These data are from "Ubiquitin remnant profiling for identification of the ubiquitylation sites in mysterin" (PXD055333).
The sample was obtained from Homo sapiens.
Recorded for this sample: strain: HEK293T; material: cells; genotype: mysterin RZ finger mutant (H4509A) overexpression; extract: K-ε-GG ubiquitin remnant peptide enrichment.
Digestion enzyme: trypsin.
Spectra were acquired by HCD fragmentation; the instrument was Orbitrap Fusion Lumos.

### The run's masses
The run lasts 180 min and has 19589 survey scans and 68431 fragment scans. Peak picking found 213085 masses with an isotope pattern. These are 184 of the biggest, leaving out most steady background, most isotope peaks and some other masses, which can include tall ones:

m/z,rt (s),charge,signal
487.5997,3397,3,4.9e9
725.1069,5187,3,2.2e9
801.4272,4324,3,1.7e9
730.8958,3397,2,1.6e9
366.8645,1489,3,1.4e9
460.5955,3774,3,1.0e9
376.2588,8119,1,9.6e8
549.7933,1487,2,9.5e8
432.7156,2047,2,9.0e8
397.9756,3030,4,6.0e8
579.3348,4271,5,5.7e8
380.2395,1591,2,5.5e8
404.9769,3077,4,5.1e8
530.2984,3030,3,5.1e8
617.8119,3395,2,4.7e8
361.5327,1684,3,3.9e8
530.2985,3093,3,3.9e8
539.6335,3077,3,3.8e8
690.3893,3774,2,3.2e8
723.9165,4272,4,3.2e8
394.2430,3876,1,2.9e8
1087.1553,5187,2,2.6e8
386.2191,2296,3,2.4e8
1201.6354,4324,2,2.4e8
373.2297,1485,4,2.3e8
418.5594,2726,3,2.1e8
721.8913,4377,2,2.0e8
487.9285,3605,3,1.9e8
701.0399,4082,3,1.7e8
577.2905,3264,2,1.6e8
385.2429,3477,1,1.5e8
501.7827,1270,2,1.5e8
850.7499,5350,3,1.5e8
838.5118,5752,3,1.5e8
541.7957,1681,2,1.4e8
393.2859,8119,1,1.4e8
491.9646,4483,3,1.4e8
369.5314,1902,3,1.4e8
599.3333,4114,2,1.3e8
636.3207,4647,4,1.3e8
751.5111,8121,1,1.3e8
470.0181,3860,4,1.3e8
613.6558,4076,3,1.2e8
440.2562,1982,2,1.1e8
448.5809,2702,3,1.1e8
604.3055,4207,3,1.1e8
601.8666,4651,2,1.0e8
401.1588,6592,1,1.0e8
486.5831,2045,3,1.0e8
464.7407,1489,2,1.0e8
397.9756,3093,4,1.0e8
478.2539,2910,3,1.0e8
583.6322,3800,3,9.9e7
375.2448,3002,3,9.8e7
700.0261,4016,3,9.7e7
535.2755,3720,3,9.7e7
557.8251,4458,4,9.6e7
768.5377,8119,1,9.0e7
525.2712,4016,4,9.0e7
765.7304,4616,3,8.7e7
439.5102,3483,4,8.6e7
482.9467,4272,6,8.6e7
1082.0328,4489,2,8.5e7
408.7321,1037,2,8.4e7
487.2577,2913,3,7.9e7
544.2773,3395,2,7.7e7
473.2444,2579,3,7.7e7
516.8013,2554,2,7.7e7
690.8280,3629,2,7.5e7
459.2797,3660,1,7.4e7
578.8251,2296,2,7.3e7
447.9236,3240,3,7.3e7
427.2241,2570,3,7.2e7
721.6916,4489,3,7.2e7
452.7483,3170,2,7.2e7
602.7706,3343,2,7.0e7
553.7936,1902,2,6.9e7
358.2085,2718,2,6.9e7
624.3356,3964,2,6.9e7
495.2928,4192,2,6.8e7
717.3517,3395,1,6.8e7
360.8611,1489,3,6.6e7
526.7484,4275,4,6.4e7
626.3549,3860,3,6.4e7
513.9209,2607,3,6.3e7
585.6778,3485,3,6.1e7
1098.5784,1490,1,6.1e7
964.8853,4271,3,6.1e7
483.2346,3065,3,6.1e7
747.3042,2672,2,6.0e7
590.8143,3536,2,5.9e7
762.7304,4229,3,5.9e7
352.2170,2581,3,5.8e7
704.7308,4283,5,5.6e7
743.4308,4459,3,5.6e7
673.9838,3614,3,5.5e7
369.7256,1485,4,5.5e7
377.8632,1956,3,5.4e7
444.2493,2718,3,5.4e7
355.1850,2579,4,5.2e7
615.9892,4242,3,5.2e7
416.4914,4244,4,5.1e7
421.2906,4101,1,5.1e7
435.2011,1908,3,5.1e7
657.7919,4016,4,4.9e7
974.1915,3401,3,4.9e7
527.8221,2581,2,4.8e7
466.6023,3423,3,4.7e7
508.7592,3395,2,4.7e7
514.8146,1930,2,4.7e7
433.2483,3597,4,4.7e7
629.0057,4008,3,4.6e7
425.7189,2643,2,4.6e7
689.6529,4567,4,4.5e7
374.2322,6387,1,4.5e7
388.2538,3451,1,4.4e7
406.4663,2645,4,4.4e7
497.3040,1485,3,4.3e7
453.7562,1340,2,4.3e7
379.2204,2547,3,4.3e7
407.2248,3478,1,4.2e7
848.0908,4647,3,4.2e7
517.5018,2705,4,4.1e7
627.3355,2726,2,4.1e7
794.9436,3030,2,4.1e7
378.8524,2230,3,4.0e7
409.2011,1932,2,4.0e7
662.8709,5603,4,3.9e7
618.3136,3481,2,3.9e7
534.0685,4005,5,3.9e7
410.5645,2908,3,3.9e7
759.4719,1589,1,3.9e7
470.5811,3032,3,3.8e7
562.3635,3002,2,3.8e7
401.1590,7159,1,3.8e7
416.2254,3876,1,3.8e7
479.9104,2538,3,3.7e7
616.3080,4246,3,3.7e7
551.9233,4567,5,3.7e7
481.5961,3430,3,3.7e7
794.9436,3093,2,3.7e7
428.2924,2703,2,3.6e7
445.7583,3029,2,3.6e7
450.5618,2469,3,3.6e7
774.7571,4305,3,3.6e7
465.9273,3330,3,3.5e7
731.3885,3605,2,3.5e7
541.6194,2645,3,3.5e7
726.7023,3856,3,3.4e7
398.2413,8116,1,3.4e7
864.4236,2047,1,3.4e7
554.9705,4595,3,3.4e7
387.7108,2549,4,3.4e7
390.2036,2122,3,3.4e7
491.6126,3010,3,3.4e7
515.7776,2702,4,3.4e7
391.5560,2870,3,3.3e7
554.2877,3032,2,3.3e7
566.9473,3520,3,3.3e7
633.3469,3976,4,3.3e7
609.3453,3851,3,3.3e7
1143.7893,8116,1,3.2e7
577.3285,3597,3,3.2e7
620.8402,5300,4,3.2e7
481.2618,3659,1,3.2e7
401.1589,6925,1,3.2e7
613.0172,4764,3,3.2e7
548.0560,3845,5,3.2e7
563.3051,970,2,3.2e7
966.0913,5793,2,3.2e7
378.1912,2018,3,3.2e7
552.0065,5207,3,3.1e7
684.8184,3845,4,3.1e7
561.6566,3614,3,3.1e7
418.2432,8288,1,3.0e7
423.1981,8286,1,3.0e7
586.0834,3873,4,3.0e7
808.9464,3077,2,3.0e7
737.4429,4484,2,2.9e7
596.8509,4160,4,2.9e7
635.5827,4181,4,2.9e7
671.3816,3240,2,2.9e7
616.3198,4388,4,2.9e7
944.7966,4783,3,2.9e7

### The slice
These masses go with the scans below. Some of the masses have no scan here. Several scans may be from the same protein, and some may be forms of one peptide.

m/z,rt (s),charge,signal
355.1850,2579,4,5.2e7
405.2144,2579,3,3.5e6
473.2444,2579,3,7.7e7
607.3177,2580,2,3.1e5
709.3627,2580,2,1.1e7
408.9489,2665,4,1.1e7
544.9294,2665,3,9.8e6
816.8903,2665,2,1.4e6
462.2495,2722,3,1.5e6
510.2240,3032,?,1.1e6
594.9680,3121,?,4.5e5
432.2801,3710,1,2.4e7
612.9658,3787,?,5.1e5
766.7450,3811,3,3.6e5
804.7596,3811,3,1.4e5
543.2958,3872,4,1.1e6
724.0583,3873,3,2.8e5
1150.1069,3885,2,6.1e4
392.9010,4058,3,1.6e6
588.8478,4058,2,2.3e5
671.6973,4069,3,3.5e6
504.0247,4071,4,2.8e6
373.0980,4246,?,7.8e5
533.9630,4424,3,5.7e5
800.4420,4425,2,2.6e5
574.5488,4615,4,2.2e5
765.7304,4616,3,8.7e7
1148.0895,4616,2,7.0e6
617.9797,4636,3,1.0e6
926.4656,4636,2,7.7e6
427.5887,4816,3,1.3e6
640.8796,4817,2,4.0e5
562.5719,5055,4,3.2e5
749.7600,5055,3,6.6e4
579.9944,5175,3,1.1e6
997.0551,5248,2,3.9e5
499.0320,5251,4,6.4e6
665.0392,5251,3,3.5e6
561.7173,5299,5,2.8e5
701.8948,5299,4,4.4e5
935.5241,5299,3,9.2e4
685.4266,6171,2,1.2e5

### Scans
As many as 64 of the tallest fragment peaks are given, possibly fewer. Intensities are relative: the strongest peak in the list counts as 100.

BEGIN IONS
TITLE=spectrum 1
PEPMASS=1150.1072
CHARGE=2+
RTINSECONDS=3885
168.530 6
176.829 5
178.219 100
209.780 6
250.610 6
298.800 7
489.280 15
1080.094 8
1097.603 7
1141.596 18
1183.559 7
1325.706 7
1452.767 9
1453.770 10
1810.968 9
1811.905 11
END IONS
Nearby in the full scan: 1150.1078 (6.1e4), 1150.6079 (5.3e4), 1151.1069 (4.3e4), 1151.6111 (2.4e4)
Proposed sequence: ITVEYLQHIVEQK[GG]N[Deamidated]GKER (60%)
Protein: E3 ubiquitin-protein ligase RNF213 (RNF213, Q63HN8), if the peptide is right
Explained peaks:
* 489.280 = y4
* 1097.603 = b9
* 1141.596 = p-NH3++
* 1325.706 = b11
* 1452.767 = y11
* 1453.770 = b12
* 1810.968 = b14

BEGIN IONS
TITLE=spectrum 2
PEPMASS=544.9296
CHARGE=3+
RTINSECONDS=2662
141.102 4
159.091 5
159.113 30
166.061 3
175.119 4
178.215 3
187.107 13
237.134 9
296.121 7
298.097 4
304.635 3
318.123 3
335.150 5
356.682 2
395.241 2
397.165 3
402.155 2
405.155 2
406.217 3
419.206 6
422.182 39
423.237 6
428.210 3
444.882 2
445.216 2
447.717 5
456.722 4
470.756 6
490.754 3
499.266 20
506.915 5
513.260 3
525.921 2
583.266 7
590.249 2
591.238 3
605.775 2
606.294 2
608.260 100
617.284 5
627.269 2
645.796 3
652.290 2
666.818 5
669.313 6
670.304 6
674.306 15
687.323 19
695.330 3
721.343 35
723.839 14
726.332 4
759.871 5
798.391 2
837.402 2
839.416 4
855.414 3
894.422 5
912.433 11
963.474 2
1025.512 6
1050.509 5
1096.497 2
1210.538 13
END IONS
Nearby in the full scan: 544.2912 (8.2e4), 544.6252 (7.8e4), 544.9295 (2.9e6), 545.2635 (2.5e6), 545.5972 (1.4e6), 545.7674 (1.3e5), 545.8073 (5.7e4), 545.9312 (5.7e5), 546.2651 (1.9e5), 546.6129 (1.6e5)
Proposed sequence: SVVHC[Carbamidomethyl]SK[GG]IWSC[Carbamidomethyl]R (99%)
Protein: E3 ubiquitin-protein ligase RNF213 (RNF213, Q63HN8)
Explained peaks:
* 159.091 = immonium W
* 159.113 = a2
* 175.119 = y1
* 187.107 = b2
* 237.134 = internal VH
* 296.121 = y4-NH3++
* 298.097 = internal HC[Carbamidomethyl]
* 304.635 = y4++
* 318.123 = y2-NH3
* 335.150 = y2
* 395.241 = a4
* 397.165 = internal VHC[Carbamidomethyl]
* 405.155 = y3-NH3
* 422.182 = y3
* 423.237 = b4
* 447.717 = b7-H2O++
* 456.722 = b7++
* 513.260 = b8++
* 583.266 = b5
* 590.249 = y4-H2O
* 591.238 = y4-NH3
* 605.775 = y8++
* 606.294 = b9++
* 608.260 = y4
* 627.269 = internal HC[Carbamidomethyl]SK[GG]
* 652.290 = b6-H2O
* 670.304 = b6
* 674.306 = y9++
* 721.343 = y5
* 723.839 = y10++
* 894.422 = b7-H2O
* 912.433 = b7
* 963.474 = y6
* 1025.512 = b8
* 1050.509 = y7
* 1210.538 = y8

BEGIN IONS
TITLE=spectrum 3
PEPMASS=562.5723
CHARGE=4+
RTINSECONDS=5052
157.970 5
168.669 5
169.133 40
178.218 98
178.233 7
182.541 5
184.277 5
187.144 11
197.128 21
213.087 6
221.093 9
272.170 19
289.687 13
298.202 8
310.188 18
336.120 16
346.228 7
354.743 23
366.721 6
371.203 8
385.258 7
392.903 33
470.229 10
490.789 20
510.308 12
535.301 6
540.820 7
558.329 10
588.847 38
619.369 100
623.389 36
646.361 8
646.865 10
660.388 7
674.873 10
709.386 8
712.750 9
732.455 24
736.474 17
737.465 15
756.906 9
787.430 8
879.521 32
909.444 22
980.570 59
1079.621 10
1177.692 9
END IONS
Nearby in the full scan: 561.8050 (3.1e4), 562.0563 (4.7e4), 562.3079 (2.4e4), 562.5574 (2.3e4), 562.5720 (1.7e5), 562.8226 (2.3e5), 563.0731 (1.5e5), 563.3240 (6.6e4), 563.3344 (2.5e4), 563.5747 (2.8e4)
Proposed sequence: PVAK[GG]IIYGDPVTFLPHLPR (99%)
Protein: E3 ubiquitin-protein ligase RNF213 (RNF213, Q63HN8)
Explained peaks:
* 169.133 = a2
* 197.128 = b2
* 213.087 = internal DP
* 221.093 = internal YG
* 272.170 = y2
* 310.188 = y5++
* 336.120 = internal YGD
* 385.258 = y3
* 392.903 = y10+++
* 490.789 = y8++
* 510.308 = b4
* 558.329 = internal PVTFL
* 588.847 = y10++
* 619.369 = y5
* 623.389 = b5
* 646.361 = y11++
* 646.865 = y11++ M+1
* 674.873 = y12++
* 732.455 = y6
* 736.474 = b6
* 879.521 = y7
* 980.570 = y8

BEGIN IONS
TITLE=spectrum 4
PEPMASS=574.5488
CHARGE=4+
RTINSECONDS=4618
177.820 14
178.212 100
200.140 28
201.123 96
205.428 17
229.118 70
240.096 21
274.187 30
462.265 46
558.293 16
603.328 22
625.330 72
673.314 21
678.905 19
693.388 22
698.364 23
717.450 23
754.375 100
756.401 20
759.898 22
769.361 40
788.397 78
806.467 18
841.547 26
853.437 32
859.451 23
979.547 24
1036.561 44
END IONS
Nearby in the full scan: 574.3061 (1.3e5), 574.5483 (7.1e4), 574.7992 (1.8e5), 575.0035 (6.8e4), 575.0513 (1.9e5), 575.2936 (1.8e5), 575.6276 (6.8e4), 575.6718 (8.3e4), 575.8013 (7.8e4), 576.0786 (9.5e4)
Proposed sequence: DLVK[GG]QFQNVQQVEYSSIR (90%)
Protein: E3 ubiquitin-protein ligase RNF213 (RNF213, Q63HN8)
Explained peaks:
* 201.123 = a2
* 229.118 = b2
* 462.265 = y4
* 625.330 = y5
* 754.375 = y6
* 853.437 = y7

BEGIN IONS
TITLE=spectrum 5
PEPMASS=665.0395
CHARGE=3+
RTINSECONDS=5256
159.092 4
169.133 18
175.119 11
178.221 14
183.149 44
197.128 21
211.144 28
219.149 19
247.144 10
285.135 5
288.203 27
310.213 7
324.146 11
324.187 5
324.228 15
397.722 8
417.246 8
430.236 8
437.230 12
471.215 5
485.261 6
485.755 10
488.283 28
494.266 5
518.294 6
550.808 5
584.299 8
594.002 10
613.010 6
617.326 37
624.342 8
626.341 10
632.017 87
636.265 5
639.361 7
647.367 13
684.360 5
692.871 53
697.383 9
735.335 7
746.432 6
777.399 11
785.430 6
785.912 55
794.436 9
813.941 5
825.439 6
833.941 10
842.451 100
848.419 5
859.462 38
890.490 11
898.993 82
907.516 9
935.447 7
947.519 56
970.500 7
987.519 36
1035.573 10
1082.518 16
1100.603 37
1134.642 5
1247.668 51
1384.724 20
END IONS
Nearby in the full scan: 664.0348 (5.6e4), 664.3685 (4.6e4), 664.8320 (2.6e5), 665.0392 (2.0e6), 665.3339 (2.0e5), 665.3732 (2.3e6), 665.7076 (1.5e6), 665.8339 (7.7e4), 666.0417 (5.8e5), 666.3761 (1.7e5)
Proposed sequence: VPILWHFLQK[GG]EAELR (99%)
Protein: E3 ubiquitin-protein ligase RNF213 (RNF213, Q63HN8)
Explained peaks:
* 159.092 = immonium W
* 169.133 = a2
* 175.119 = y1
* 183.149 = internal PI-CO
* 197.128 = b2
* 211.144 = internal PI
* 285.135 = internal HF
* 288.203 = y2
* 310.213 = b3
* 324.146 = internal WH
* 324.228 = internal PIL
* 417.246 = y3
* 430.236 = y6++
* 437.230 = internal LWH
* 471.215 = internal WHF
* 485.261 = y7-H2O++
* 485.755 = y7-NH3++
* 488.283 = y4
* 494.266 = y7++
* 550.808 = y8++
* 584.299 = internal LWHF
* 617.326 = y5
* 624.342 = y9++
* 632.017 = y14+++
* 647.367 = internal PILWH
* 684.360 = y10-NH3++
* 692.871 = y10++
* 746.432 = b6
* 777.399 = y11-NH3++
* 785.912 = y11++
* 794.436 = internal PILWHF
* 833.941 = y12-NH3++
* 842.451 = y12++
* 859.462 = y6
* 890.490 = y13-NH3++
* 898.993 = y13++
* 947.519 = y14++
* 970.500 = y7-NH3
* 987.519 = y7
* 1100.603 = y8
* 1134.642 = b9
* 1247.668 = y9
* 1384.724 = y10

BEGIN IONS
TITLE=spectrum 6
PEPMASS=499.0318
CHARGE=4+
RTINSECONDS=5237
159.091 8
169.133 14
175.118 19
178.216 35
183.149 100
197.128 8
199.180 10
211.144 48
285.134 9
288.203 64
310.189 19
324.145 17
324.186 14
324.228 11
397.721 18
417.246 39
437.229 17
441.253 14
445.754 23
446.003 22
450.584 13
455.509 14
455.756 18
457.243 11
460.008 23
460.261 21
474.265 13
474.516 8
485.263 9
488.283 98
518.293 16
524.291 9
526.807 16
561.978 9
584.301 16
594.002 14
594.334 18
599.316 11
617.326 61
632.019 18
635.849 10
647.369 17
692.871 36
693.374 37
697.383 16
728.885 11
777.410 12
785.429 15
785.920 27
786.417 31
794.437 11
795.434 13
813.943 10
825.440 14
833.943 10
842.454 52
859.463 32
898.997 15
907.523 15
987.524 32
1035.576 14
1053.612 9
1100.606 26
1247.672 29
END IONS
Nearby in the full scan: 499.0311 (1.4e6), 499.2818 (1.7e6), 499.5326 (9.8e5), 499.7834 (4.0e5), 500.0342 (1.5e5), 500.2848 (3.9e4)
Same neutral mass as scan 5, in a different charge state and at about the same time. Shared peaks include scan 5's y7, y8, y9, y10++, y11++, y12++, y13++ and y14+++.
Proposed sequence: VPILWHFLQK[GG]EAELR (99%)
Protein: E3 ubiquitin-protein ligase RNF213 (RNF213, Q63HN8)
Explained peaks:
* 159.091 = immonium W
* 169.133 = a2
* 175.118 = y1
* 183.149 = internal PI-CO
* 197.128 = b2
* 211.144 = internal PI
* 285.134 = internal HF
* 288.203 = y2
* 324.145 = internal WH
* 324.228 = internal PIL
* 417.246 = y3
* 437.229 = internal LWH
* 474.265 = y14++++
* 474.516 = y14++++ M+1
* 485.263 = y7-H2O++
* 488.283 = y4
* 561.978 = y12+++
* 584.301 = internal LWHF
* 599.316 = y5-H2O
* 617.326 = y5
* 632.019 = y14+++
* 647.369 = internal PILWH
* 692.871 = y10++
* 693.374 = y10++ M+1
* 785.920 = y11++
* 786.417 = y11++ M+1
* 794.437 = internal PILWHF
* 833.943 = y12-NH3++
* 842.454 = y12++
* 859.463 = y6
* 898.997 = y13++
* 987.524 = y7
* 1100.606 = y8
* 1247.672 = y9

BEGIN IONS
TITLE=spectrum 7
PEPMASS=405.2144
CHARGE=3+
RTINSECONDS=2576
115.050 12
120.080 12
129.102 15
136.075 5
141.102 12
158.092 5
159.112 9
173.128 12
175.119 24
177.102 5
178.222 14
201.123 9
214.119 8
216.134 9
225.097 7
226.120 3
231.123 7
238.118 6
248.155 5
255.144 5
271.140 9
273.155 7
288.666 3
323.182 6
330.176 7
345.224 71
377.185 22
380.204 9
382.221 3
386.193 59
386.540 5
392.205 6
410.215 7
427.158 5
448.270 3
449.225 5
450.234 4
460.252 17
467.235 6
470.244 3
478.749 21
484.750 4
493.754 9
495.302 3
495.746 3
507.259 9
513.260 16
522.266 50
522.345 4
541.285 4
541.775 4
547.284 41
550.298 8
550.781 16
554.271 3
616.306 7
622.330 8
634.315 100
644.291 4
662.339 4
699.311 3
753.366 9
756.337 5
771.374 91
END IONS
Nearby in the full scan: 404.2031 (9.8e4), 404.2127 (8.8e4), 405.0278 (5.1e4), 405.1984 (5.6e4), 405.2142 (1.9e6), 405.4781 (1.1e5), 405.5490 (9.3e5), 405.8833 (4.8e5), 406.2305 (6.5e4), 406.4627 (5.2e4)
Proposed sequence: LSK[GG]HSSDGLR (99%)
Protein: E3 ubiquitin-protein ligase RNF213 (RNF213, Q63HN8)
Explained peaks:
* 158.092 = y1-NH3
* 173.128 = a2
* 175.119 = y1
* 201.123 = b2
* 225.097 = internal HS
* 330.176 = internal SK[GG]
* 345.224 = y3
* 377.185 = y7-H2O++
* 380.204 = internal K[GG]H
* 386.193 = y7++
* 427.158 = internal HSSD
* 449.225 = internal SK[GG]H-H2O
* 460.252 = y4
* 467.235 = internal SK[GG]H
* 507.259 = y8++
* 541.775 = y9-H2O++
* 547.284 = y5
* 550.781 = y9++
* 554.271 = internal SK[GG]HS
* 616.306 = y6-H2O
* 634.315 = y6
* 753.366 = y7-H2O
* 771.374 = y7

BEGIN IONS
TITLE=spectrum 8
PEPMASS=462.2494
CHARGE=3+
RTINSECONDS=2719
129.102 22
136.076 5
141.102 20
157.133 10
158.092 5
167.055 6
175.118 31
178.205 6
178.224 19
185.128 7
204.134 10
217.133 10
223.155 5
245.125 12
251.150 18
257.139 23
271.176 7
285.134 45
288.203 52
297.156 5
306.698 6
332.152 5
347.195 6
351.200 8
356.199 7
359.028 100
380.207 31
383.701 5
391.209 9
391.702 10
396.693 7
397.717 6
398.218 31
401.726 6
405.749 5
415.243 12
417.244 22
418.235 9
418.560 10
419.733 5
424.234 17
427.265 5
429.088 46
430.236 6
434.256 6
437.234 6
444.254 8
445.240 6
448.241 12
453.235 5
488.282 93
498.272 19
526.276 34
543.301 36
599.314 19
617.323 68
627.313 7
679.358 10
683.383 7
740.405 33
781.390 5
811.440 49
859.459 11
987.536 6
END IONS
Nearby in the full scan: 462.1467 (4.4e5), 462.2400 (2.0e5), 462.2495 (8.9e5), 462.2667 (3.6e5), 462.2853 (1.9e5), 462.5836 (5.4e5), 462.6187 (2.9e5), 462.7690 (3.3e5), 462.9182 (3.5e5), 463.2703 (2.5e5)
Against scan 5, the neutral mass is about 608.37 Da lighter. Recurring here: that scan's y1, y2, y3, y4, y5, y6 and y6++. Shifted by that mass: scan 5's b9 to 526.276 (b4 here).
Proposed sequence: HFLQK[GG]EAELR (99%)
Protein: E3 ubiquitin-protein ligase RNF213 (RNF213, Q63HN8)
Explained peaks:
* 158.092 = y1-NH3
* 175.118 = y1
* 257.139 = a2
* 271.176 = y2-NH3
* 285.134 = b2
* 288.203 = y2
* 380.207 = b3-H2O
* 398.218 = b3
* 417.244 = y3
* 430.236 = y6++
* 488.282 = y4
* 526.276 = b4
* 599.314 = y5-H2O
* 617.323 = y5
* 859.459 = y6

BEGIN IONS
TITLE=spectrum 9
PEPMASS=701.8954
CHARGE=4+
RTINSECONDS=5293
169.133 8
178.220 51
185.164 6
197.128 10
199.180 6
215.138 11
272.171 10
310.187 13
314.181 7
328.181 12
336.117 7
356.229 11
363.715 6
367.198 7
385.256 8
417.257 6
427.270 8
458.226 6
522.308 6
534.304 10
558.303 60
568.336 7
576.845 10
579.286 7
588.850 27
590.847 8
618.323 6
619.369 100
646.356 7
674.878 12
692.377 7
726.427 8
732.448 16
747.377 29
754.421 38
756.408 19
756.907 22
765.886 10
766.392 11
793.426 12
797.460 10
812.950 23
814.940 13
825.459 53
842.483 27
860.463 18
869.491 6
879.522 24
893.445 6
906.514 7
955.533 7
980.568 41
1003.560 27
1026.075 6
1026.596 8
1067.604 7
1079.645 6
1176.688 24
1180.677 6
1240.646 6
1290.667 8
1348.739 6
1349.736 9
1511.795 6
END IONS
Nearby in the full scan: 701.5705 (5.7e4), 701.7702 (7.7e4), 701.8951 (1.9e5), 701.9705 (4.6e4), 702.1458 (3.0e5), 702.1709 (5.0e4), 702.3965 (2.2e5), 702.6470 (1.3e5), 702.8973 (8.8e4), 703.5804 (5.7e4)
Compared with scan 3, the neutral mass is about 557.29 Da heavier. Recurring here: scan 3's y5, y5++, y6, y7, y8, y10++, y11++ and y12++. Shifted by that mass: scan 3's b2 to 754.421 (b7 here), b4 to 1067.604 (b9 here), b5 to 1180.677 (b10 here).
Proposed sequence: RISSNPVAK[GG]IIYGDPVTFLPHLPR (99%)
Protein: E3 ubiquitin-protein ligase RNF213 (RNF213, Q63HN8)
Explained peaks:
* 169.133 = internal PV-CO
* 197.128 = internal PV
* 272.171 = y2
* 310.187 = y5++
* 314.181 = internal AK[GG]
* 328.181 = b6++
* 336.117 = internal YGD
* 356.229 = internal K[GG]I
* 385.256 = y3
* 522.308 = y4
* 534.304 = b9++
* 558.303 = b5
* 588.850 = y10++
* 590.847 = b10++
* 619.369 = y5
* 646.356 = y11++
* 674.878 = y12++
* 726.427 = a7
* 732.448 = y6
* 754.421 = b7
* 756.408 = y13++
* 756.907 = y13++ M+1
* 797.460 = a8
* 812.950 = y14++
* 814.940 = b14++
* 825.459 = b8
* 869.491 = y15++
* 879.522 = y7
* 980.568 = y8
* 1026.075 = y17++
* 1067.604 = b9
* 1079.645 = y9
* 1176.688 = y10
* 1180.677 = b10
* 1348.739 = y12
* 1349.736 = y12 M+1
* 1511.795 = y13

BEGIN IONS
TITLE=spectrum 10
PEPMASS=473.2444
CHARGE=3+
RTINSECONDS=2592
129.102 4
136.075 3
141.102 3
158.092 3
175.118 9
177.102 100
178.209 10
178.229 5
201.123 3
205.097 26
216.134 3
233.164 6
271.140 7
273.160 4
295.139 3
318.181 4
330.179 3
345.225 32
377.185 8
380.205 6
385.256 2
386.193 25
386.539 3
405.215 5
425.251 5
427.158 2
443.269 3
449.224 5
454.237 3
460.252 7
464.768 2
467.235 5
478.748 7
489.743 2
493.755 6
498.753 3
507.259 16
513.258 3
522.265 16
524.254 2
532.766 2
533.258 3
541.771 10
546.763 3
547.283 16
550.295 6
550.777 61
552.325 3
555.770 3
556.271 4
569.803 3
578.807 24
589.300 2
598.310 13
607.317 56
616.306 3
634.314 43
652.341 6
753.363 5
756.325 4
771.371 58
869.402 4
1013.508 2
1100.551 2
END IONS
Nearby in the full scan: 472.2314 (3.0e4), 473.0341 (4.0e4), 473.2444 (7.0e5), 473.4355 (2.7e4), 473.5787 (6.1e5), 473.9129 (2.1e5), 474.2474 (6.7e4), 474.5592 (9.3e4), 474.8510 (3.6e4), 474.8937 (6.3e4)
Compared with scan 7, the neutral mass is about 204.09 Da heavier. The two peak together, so the shorter may have broken off the longer in the ion source. The peaks in common include that scan's y3, y4, y5, y6, y7, y7++, y8++ and y9++. Shifted by that mass: that scan's b2 to 405.215 (b4 here).
Proposed sequence: GFLSK[GG]HSSDGLR (99%)
Protein: E3 ubiquitin-protein ligase RNF213 (RNF213, Q63HN8)
Explained peaks:
* 158.092 = y1-NH3
* 175.118 = y1
* 177.102 = a2
* 201.123 = internal LS
* 205.097 = b2
* 318.181 = b3
* 330.179 = internal SK[GG]
* 345.225 = y3
* 377.185 = y7-H2O++
* 380.205 = internal K[GG]H
* 386.193 = y7++
* 405.215 = b4
* 427.158 = internal HSSD
* 454.237 = y11+++
* 460.252 = y4
* 467.235 = p-H2O+++
* 498.753 = y8-NH3++
* 507.259 = y8++
* 541.771 = y9-H2O++
* 547.283 = y5
* 550.777 = y9++
* 598.310 = y10-H2O++
* 607.317 = y10++
* 616.306 = y6-H2O
* 634.314 = y6
* 753.363 = y7-H2O
* 771.371 = y7
* 1013.508 = y8
* 1100.551 = y9

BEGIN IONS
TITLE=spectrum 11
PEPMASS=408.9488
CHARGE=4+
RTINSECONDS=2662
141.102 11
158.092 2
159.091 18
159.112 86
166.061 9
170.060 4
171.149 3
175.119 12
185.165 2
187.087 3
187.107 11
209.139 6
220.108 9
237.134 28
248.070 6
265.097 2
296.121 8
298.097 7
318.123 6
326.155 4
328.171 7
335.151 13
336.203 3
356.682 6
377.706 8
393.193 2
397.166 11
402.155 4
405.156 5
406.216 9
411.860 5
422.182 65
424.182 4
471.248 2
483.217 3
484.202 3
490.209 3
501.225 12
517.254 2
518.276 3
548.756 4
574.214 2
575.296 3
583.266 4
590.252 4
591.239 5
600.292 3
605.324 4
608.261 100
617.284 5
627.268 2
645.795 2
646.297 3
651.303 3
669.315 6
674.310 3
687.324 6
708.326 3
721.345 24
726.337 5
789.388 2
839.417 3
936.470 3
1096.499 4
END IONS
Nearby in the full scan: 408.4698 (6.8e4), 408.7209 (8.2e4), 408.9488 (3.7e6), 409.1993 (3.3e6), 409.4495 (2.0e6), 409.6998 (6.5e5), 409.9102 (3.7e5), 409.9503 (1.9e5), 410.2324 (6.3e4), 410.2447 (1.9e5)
The same neutral mass as scan 2, at another charge and at about the same time. Shared peaks include scan 2's b2, b5, y1, y2, y3, y4, y5 and y9++.
Proposed sequence: SVVHC[Carbamidomethyl]SK[GG]IWSC[Carbamidomethyl]R (99%)
Protein: E3 ubiquitin-protein ligase RNF213 (RNF213, Q63HN8)
Explained peaks:
* 158.092 = y1-NH3
* 159.091 = immonium W
* 159.112 = a2
* 175.119 = y1
* 187.107 = b2
* 209.139 = internal VH-CO
* 237.134 = internal VH
* 248.070 = internal C[Carbamidomethyl]S
* 296.121 = y4-NH3++
* 298.097 = internal HC[Carbamidomethyl]
* 318.123 = y2-NH3
* 335.151 = y2
* 336.203 = internal VVH
* 397.166 = internal VHC[Carbamidomethyl]
* 405.156 = y3-NH3
* 422.182 = y3
* 490.209 = internal C[Carbamidomethyl]SK[GG]
* 583.266 = b5
* 590.252 = y4-H2O
* 591.239 = y4-NH3
* 608.261 = y4
* 627.268 = internal HC[Carbamidomethyl]SK[GG]
* 674.310 = y9++
* 721.345 = y5

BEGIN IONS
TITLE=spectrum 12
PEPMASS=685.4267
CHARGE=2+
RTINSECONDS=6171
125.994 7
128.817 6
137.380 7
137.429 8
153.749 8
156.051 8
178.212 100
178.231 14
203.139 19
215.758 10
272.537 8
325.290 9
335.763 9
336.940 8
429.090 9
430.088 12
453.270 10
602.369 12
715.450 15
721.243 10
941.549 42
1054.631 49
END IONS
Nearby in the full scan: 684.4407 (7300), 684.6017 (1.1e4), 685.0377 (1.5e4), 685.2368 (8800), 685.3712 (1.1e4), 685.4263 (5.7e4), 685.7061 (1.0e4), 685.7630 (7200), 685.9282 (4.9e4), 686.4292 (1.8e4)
Proposed sequence: LVK[GG]FLPEILAL (99%)
Protein: E3 ubiquitin-protein ligase RNF213 (RNF213, Q63HN8)
Explained peaks:
* 203.139 = y2
* 453.270 = internal LPEI
* 602.369 = b4
* 715.450 = b5
* 941.549 = b7
* 1054.631 = b8

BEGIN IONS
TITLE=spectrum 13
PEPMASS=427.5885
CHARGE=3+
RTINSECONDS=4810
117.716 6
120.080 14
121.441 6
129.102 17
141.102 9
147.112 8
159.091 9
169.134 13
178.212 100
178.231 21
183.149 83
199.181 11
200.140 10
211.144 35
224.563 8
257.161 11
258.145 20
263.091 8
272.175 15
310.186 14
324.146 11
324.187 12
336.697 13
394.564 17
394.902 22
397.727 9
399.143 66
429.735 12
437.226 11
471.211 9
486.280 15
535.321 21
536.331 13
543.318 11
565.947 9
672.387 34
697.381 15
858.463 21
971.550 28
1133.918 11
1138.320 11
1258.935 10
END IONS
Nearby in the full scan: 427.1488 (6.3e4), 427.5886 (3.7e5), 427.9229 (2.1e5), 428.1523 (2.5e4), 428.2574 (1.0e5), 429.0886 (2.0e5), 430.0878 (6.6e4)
Compared with scan 5, the neutral mass is about 712.35 Da lighter. Moved by the same mass, divided by the ion's charge: scan 5's y6 to 147.112 (y1 here), y9 to 535.321 (y4 here), y10 to 672.387 (y5 here), y10++ to 336.697 (y5++ here), y11++ to 429.735 (y6++ here).
Proposed sequence: VPILWHFLQK (99%)
Protein: E3 ubiquitin-protein ligase RNF213 (RNF213, Q63HN8)
Explained peaks:
* 120.080 = immonium F
* 129.102 = y1-H2O
* 147.112 = y1
* 159.091 = immonium W
* 169.134 = a2
* 257.161 = y2-H2O
* 258.145 = y2-NH3
* 336.697 = y5++
* 394.564 = y9+++
* 394.902 = y9+++ M+1
* 429.735 = y6++
* 486.280 = y7++
* 535.321 = y4
* 672.387 = y5
* 858.463 = y6
* 971.550 = y7

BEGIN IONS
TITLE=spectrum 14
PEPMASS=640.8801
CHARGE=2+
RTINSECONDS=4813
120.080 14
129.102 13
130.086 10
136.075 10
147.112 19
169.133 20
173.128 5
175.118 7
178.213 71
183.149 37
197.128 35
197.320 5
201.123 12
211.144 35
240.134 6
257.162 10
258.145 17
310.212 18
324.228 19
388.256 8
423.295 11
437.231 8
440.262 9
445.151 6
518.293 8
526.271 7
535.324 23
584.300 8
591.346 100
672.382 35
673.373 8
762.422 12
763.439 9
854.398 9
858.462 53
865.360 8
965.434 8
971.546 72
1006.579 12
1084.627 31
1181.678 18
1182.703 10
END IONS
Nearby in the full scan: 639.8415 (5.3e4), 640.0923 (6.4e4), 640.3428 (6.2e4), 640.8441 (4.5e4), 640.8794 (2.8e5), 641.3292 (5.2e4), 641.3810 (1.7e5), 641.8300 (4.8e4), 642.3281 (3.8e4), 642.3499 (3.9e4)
The same neutral mass as scan 13, in a different charge state and at about the same time. The peaks in common include scan 13's y1, y4, y5, y6 and y7.
Proposed sequence: VPILWHFLQK (99%)
Protein: E3 ubiquitin-protein ligase RNF213 (RNF213, Q63HN8)
Explained peaks:
* 120.080 = immonium F
* 129.102 = y1-H2O
* 130.086 = y1-NH3
* 147.112 = y1
* 169.133 = a2
* 183.149 = internal PI-CO
* 197.128 = b2
* 211.144 = internal PI
* 257.162 = y2-H2O
* 258.145 = y2-NH3
* 310.212 = b3
* 324.228 = internal PIL
* 388.256 = y3
* 423.295 = b4
* 437.231 = internal LWH
* 518.293 = y4-NH3
* 535.324 = y4
* 584.300 = internal LWHF
* 591.346 = y9++
* 672.382 = y5
* 858.462 = y6
* 971.546 = y7
* 1006.579 = b8
* 1084.627 = y8
* 1181.678 = y9

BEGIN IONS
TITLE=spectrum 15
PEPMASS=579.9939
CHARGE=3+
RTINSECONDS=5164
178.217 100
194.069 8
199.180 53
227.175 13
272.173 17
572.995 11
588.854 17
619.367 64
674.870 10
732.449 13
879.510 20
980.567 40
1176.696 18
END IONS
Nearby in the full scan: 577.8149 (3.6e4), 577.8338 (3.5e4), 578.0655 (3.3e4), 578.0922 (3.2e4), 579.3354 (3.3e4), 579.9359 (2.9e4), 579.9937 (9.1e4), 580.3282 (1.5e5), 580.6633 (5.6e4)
Relative to scan 3, this peptide measures about 509.30 Da lighter. The peaks in common include scan 3's y2, y5, y6, y7, y8, y10++ and y12++. Moved by the same mass: that scan's b6 to 227.175 (b2 here).
Proposed sequence: IIYGDPVTFLPHLPR (99%)
Protein: E3 ubiquitin-protein ligase RNF213 (RNF213, Q63HN8)
Explained peaks:
* 199.180 = a2
* 227.175 = b2
* 272.173 = y2
* 588.854 = y10++
* 619.367 = y5
* 674.870 = y12++
* 732.449 = y6
* 879.510 = y7
* 980.567 = y8
* 1176.696 = y10

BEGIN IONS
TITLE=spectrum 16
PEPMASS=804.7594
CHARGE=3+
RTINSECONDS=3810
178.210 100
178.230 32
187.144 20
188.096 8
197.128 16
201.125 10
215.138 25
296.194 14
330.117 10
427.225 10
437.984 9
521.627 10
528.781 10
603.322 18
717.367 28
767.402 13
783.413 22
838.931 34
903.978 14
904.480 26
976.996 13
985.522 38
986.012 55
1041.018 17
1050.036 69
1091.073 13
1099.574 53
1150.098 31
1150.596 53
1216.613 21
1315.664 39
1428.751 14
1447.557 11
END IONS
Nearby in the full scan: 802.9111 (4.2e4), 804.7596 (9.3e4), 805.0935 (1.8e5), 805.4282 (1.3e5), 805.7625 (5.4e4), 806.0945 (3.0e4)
Proposed sequence: ITVEYLQHIVEQK[GG]NGK[GG]ER (65%)
Protein: E3 ubiquitin-protein ligase RNF213 (RNF213, Q63HN8), if the peptide is right
Explained peaks:
* 187.144 = a2
* 197.128 = b2-H2O
* 201.125 = internal TV
* 215.138 = b2
* 296.194 = b3-H2O
* 603.322 = y4
* 717.367 = y5
* 783.413 = y11++
* 838.931 = y12-NH3++
* 903.978 = y13++
* 904.480 = y13++ M+1
* 976.996 = y14-NH3++
* 985.522 = y14++
* 1041.018 = y15-H2O++
* 1050.036 = y15++
* 1091.073 = y16-NH3++
* 1099.574 = y16++
* 1150.098 = y17++
* 1150.596 = y17++ M+1
* 1216.613 = y8
* 1315.664 = y9
* 1428.751 = y10

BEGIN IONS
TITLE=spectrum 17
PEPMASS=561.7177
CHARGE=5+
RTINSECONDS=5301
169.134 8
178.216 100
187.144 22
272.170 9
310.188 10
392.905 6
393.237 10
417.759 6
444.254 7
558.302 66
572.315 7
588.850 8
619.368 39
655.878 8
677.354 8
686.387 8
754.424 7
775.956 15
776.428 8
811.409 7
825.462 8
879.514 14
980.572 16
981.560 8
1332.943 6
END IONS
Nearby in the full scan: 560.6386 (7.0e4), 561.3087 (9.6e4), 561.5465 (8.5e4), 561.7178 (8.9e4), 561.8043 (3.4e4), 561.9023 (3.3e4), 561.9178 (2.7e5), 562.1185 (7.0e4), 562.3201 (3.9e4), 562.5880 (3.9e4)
Same neutral mass as scan 9, in a different charge state and at about the same time. Shared peaks include that scan's b7, b8, y2, y5, y5++, y7, y8 and y10++.
Proposed sequence: RISSNPVAK[GG]IIYGDPVTFLPHLPR (90%)
Protein: E3 ubiquitin-protein ligase RNF213 (RNF213, Q63HN8)
Explained peaks:
* 272.170 = y2
* 310.188 = y5++
* 392.905 = y10+++
* 444.254 = b4
* 558.302 = b5
* 588.850 = y10++
* 619.368 = y5
* 754.424 = b7
* 825.462 = b8
* 879.514 = y7
* 980.572 = y8
* 981.560 = y16-H2O++

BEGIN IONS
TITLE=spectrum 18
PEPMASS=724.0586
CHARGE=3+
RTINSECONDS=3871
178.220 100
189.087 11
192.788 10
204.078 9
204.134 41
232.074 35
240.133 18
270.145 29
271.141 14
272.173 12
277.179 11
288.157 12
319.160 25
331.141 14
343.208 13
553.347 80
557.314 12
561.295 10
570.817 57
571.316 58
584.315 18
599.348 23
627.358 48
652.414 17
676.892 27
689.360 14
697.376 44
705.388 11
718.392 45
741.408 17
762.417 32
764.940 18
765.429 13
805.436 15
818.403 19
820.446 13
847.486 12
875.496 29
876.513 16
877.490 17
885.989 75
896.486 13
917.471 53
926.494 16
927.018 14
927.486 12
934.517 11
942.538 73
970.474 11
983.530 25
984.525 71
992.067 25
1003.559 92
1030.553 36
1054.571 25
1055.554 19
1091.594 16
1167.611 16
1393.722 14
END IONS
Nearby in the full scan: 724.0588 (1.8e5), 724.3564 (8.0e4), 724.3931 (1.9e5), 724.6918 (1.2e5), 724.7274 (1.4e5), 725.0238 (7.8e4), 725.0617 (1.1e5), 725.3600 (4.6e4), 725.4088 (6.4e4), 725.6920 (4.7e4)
Proposed sequence: RITVEYLQHIVEQK[GG]N[Deamidated]GK (90%)
Protein: E3 ubiquitin-protein ligase RNF213 (RNF213, Q63HN8)
Explained peaks:
* 204.134 = y2
* 319.160 = y3
* 561.295 = y4
* 570.817 = b9++
* 571.316 = b9++ M+1
* 584.315 = y9++
* 599.348 = b5
* 627.358 = b10++
* 676.892 = b11++
* 689.360 = y5
* 718.392 = p-NH3+++
* 741.408 = b12++
* 762.417 = b6
* 805.436 = b13++
* 818.403 = y6
* 875.496 = b7
* 917.471 = y7
* 926.494 = b14++
* 1003.559 = b8
* 1030.553 = y8
* 1167.611 = y9

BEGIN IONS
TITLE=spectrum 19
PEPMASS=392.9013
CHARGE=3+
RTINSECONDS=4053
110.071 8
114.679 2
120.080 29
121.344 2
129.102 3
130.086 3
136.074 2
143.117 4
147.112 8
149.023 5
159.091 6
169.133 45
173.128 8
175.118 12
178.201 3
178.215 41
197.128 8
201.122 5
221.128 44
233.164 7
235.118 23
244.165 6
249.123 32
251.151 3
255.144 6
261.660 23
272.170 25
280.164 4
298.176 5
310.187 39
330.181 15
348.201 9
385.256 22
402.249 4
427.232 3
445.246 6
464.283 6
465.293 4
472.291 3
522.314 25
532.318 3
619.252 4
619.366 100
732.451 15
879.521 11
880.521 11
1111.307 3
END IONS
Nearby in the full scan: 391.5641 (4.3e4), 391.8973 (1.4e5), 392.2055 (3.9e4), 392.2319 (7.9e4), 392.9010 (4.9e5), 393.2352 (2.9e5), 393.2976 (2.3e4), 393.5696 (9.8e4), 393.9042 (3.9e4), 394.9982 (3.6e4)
Against scan 15, this peptide measures about 561.28 Da lighter. Recurring here: that scan's y2, y5, y6 and y7.
Proposed sequence: PVTFLPHLPR (99%)
Protein: E3 ubiquitin-protein ligase RNF213 (RNF213, Q63HN8)
Explained peaks:
* 110.071 = immonium H
* 120.080 = immonium F
* 169.133 = a2
* 173.128 = internal VT-CO
* 175.118 = y1
* 197.128 = b2
* 201.122 = internal VT
* 221.128 = internal TF-CO
* 235.118 = internal PH
* 249.123 = internal TF
* 251.151 = internal HL
* 255.144 = y2-NH3
* 261.660 = y4++
* 272.170 = y2
* 280.164 = b3-H2O
* 298.176 = b3
* 310.187 = y5++
* 348.201 = internal LPH
* 385.256 = y3
* 427.232 = b4-H2O
* 445.246 = b4
* 522.314 = y4
* 619.366 = y5
* 732.451 = y6
* 879.521 = y7
* 880.521 = y7 M+1

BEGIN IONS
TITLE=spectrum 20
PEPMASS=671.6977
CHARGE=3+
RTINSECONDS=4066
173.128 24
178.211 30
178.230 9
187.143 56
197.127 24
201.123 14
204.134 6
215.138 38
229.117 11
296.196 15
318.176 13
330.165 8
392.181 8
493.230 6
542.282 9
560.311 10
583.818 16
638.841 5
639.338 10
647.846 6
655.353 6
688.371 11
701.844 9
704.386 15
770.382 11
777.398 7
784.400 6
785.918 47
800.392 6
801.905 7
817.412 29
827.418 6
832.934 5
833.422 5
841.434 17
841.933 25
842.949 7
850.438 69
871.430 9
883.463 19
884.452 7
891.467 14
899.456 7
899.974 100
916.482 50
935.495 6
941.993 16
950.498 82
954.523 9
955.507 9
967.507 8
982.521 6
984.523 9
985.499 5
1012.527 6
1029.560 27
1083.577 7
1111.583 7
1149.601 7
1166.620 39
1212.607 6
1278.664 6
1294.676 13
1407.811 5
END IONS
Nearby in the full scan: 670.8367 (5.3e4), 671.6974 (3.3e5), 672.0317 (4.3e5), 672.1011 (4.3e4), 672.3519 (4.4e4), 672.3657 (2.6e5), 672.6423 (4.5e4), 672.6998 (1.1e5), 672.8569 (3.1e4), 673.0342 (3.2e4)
Proposed sequence: ITVEYLQHIVEQK[GG]NGK (85%) / ITVEYLQHIVEQKNGK[GG] (10%)
The peaks do not settle the modification site.
Protein: E3 ubiquitin-protein ligase RNF213 (RNF213, Q63HN8)
Explained peaks for the leading candidate:
* 173.128 = internal TV-CO
* 187.143 = a2
* 197.127 = b2-H2O
* 201.123 = internal TV
* 204.134 = y2
* 215.138 = b2
* 229.117 = internal VE
* 296.196 = b3-H2O
* 318.176 = y3
* 330.165 = internal TVE
* 392.181 = internal VEY
* 493.230 = internal TVEY
* 560.311 = y4
* 583.818 = y9++
* 638.841 = y10-H2O++
* 639.338 = y10-NH3++
* 647.846 = y10++
* 688.371 = y5
* 704.386 = y11++
* 777.398 = y12-NH3++
* 785.918 = y12++
* 800.392 = y6-NH3
* 817.412 = y6
* 841.434 = y13-H2O++
* 841.933 = y13-NH3++
* 850.438 = y13++
* 891.467 = y14-NH3++
* 899.456 = y7-NH3
* 899.974 = y14++
* 916.482 = y7
* 941.993 = y15-NH3++
* 950.498 = y15++
* 1029.560 = y8
* 1149.601 = y9-NH3
* 1166.620 = y9
* 1294.676 = y10

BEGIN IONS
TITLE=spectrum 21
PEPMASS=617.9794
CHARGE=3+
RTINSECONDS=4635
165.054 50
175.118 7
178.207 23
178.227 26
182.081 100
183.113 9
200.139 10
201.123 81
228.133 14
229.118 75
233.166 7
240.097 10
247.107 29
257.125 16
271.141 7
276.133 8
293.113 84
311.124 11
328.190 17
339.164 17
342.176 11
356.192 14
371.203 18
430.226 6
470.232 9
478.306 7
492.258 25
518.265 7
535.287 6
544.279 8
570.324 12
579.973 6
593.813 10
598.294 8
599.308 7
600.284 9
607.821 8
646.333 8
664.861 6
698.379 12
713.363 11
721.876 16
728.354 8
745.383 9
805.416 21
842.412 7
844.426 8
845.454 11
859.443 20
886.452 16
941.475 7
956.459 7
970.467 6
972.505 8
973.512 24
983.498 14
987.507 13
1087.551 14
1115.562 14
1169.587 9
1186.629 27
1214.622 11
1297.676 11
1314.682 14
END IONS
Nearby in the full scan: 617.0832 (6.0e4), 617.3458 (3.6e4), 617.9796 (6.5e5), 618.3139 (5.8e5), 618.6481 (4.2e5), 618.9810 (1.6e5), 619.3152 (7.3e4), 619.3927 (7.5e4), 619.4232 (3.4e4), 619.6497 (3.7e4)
Against scan 4, the neutral mass is about 443.25 Da lighter. Shared peaks include scan 4's b2. Shifted by that mass: scan 4's y5 to 182.081 (y1 here), y6 to 311.124 (y2 here).
Proposed sequence: DLVK[GG]QFQNVQQVEY (99%)
Protein: E3 ubiquitin-protein ligase RNF213 (RNF213, Q63HN8)
Explained peaks:
* 182.081 = y1
* 200.139 = internal VQ-CO
* 201.123 = a2
* 228.133 = internal VQ
* 229.118 = b2
* 257.125 = internal QQ
* 276.133 = internal QF
* 293.113 = y2-H2O
* 311.124 = y2
* 328.190 = b3
* 342.176 = internal QNV
* 356.192 = internal VQQ
* 371.203 = internal K[GG]Q
* 544.279 = b8++
* 570.324 = b4
* 593.813 = b9++
* 646.333 = internal K[GG]QFQ
* 698.379 = b5
* 713.363 = b11-NH3++
* 721.876 = b11++
* 845.454 = b6
* 973.512 = b7
* 1087.551 = b8
* 1169.587 = b9-NH3
* 1186.629 = b9
* 1314.682 = b10

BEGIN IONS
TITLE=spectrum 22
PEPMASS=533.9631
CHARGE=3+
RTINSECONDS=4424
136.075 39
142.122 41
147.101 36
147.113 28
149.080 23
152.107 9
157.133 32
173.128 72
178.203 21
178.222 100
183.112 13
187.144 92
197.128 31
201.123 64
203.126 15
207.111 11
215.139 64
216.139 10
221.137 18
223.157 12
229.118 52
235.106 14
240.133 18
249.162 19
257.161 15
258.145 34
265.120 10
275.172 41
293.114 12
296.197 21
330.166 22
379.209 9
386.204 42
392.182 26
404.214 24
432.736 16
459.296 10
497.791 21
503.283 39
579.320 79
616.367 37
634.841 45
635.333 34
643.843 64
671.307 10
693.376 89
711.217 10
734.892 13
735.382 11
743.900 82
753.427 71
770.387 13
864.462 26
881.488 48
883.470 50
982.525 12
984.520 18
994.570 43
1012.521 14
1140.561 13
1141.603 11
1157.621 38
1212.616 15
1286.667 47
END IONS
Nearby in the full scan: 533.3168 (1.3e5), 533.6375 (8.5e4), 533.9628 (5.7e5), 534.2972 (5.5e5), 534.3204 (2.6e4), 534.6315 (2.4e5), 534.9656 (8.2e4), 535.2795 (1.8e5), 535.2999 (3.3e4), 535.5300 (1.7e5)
Compared with scan 20, this peptide measures about 413.20 Da lighter. Shared peaks include scan 20's b2. Shifted by that mass: that scan's y4 to 147.113 (y1 here), y5 to 275.172 (y2 here), y6 to 404.214 (y3 here), y7 to 503.283 (y4 here), y8 to 616.367 (y5 here).
Proposed sequence: ITVEYLQHIVEQK (99%)
Protein: E3 ubiquitin-protein ligase RNF213 (RNF213, Q63HN8)
Explained peaks:
* 136.075 = immonium Y
* 147.113 = y1
* 173.128 = internal TV-CO
* 183.112 = internal TV-H2O
* 187.144 = a2
* 197.128 = b2-H2O
* 201.123 = internal TV
* 215.139 = b2
* 216.139 = b2 M+1
* 229.118 = internal VE
* 257.161 = y2-H2O
* 258.145 = y2-NH3
* 265.120 = internal EY-CO
* 275.172 = y2
* 293.114 = internal EY
* 296.197 = b3-H2O
* 330.166 = internal TVE
* 379.209 = internal LQH
* 386.204 = y3-H2O
* 392.182 = internal VEY
* 404.214 = y3
* 432.736 = y7-NH3++
* 497.791 = y8++
* 503.283 = y4
* 579.320 = y9++
* 616.367 = y5
* 634.841 = y10-H2O++
* 635.333 = y10-NH3++
* 643.843 = y10++
* 693.376 = y11++
* 734.892 = y12-H2O++
* 735.382 = y12-NH3++
* 743.900 = y12++
* 753.427 = y6
* 864.462 = y7-NH3
* 881.488 = y7
* 984.520 = b8
* 994.570 = y8
* 1286.667 = y10

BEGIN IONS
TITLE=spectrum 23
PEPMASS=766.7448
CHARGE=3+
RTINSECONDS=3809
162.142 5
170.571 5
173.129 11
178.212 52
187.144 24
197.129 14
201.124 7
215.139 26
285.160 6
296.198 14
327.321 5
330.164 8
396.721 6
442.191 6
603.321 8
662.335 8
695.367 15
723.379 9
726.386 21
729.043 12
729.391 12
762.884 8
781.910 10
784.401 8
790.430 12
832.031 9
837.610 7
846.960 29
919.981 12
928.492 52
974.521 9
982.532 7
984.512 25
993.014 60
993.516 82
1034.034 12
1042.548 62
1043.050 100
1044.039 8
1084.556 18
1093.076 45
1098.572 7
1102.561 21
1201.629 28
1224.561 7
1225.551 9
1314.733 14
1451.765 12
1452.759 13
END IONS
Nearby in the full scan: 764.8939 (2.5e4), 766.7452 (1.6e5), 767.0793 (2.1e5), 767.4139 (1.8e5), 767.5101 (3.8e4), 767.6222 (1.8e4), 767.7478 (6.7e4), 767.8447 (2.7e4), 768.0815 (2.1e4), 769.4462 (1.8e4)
Against scan 20, the neutral mass is about 285.14 Da heavier. Recurring here: scan 20's b2. Shifted by that mass, divided by the ion's charge: scan 20's y3 to 603.321 (y5 here), y6 to 1102.561 (y8 here), y7 to 1201.629 (y9 here), y9 to 1451.765 (y11 here), y9++ to 726.386 (y11++ here).
Proposed sequence: ITVEYLQHIVEQK[GG]NGKER (65%) / ITVEYLQHIVEQKNGK[GG]ER (35%)
The peaks do not settle the modification site.
Protein: E3 ubiquitin-protein ligase RNF213 (RNF213, Q63HN8)
Explained peaks for the leading candidate:
* 173.129 = internal TV-CO
* 187.144 = a2
* 197.129 = b2-H2O
* 201.124 = internal TV
* 215.139 = b2
* 296.198 = b3-H2O
* 330.164 = internal TVE
* 603.321 = y5
* 695.367 = y16+++
* 726.386 = y11++
* 781.910 = y12-NH3++
* 846.960 = y13++
* 919.981 = y14-NH3++
* 928.492 = y14++
* 984.512 = b8
* 993.014 = y15++
* 993.516 = y15++ M+1
* 1034.034 = y16-NH3++
* 1042.548 = y16++
* 1043.050 = y16++ M+1
* 1084.556 = y8-H2O
* 1093.076 = y17++
* 1102.561 = y8
* 1201.629 = y9
* 1451.765 = y11
* 1452.759 = y11 M+1

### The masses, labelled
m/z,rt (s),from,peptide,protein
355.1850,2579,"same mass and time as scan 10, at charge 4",GFLSK[GG]HSSDGLR,RNF213
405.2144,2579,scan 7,LSK[GG]HSSDGLR,RNF213
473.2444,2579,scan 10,GFLSK[GG]HSSDGLR,RNF213
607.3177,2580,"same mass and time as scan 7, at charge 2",LSK[GG]HSSDGLR,RNF213
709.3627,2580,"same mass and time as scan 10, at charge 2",GFLSK[GG]HSSDGLR,RNF213
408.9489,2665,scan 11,SVVHC[Carbamidomethyl]SK[GG]IWSC[Carbamidomethyl]R,RNF213
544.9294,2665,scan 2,SVVHC[Carbamidomethyl]SK[GG]IWSC[Carbamidomethyl]R,RNF213
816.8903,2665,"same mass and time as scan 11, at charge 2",SVVHC[Carbamidomethyl]SK[GG]IWSC[Carbamidomethyl]R,RNF213
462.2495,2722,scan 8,HFLQK[GG]EAELR,RNF213
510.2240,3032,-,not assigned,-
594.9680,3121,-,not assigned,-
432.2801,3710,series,"likely an ethoxylated polymer, one of a series 44.026 Da apart in neutral mass",-
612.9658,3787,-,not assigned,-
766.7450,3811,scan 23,ITVEYLQHIVEQK[GG]NGKER (site uncertain),RNF213
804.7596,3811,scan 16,ITVEYLQHIVEQK[GG]NGK[GG]ER (uncertain),"RNF213, if the peptide is right"
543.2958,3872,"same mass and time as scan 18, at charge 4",RITVEYLQHIVEQK[GG]N[Deamidated]GK,RNF213
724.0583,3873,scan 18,RITVEYLQHIVEQK[GG]N[Deamidated]GK,RNF213
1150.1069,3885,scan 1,ITVEYLQHIVEQK[GG]N[Deamidated]GKER (uncertain),"RNF213, if the peptide is right"
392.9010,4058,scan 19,PVTFLPHLPR,RNF213
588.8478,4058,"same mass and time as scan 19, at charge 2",PVTFLPHLPR,RNF213
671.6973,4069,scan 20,ITVEYLQHIVEQK[GG]NGK (site uncertain),RNF213
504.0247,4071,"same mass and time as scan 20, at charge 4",ITVEYLQHIVEQK[GG]NGK (site uncertain),RNF213
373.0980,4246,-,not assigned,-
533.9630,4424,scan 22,ITVEYLQHIVEQK,RNF213
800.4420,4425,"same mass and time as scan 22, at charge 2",ITVEYLQHIVEQK,RNF213
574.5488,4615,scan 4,DLVK[GG]QFQNVQQVEYSSIR,RNF213
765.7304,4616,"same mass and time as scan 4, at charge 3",DLVK[GG]QFQNVQQVEYSSIR,RNF213
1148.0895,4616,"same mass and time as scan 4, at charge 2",DLVK[GG]QFQNVQQVEYSSIR,RNF213
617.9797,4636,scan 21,DLVK[GG]QFQNVQQVEY,RNF213
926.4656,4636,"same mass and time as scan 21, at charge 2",DLVK[GG]QFQNVQQVEY,RNF213
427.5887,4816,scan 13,VPILWHFLQK,RNF213
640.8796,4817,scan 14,VPILWHFLQK,RNF213
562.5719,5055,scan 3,PVAK[GG]IIYGDPVTFLPHLPR,RNF213
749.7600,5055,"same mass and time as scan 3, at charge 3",PVAK[GG]IIYGDPVTFLPHLPR,RNF213
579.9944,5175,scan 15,IIYGDPVTFLPHLPR,RNF213
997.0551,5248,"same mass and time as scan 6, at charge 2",VPILWHFLQK[GG]EAELR,RNF213
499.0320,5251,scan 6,VPILWHFLQK[GG]EAELR,RNF213
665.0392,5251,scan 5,VPILWHFLQK[GG]EAELR,RNF213
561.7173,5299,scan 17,RISSNPVAK[GG]IIYGDPVTFLPHLPR,RNF213
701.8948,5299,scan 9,RISSNPVAK[GG]IIYGDPVTFLPHLPR,RNF213
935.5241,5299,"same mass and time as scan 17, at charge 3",RISSNPVAK[GG]IIYGDPVTFLPHLPR,RNF213
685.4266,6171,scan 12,LVK[GG]FLPEILAL,RNF213

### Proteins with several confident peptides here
- Scans 2, 3, 4, 5, 6, 7, 8, 9, 10, 11, 12, 13, 14, 15, 17, 18, 19, 20, 21, 22 and 23: 17 peptides of E3 ubiquitin-protein ligase RNF213 (RNF213, Q63HN8). These scans cover residues 4708-4731, 4733-4744, 4746-4790 and 4793-4822 of its 5207 residues. Scans 1 and 16 may belong here too.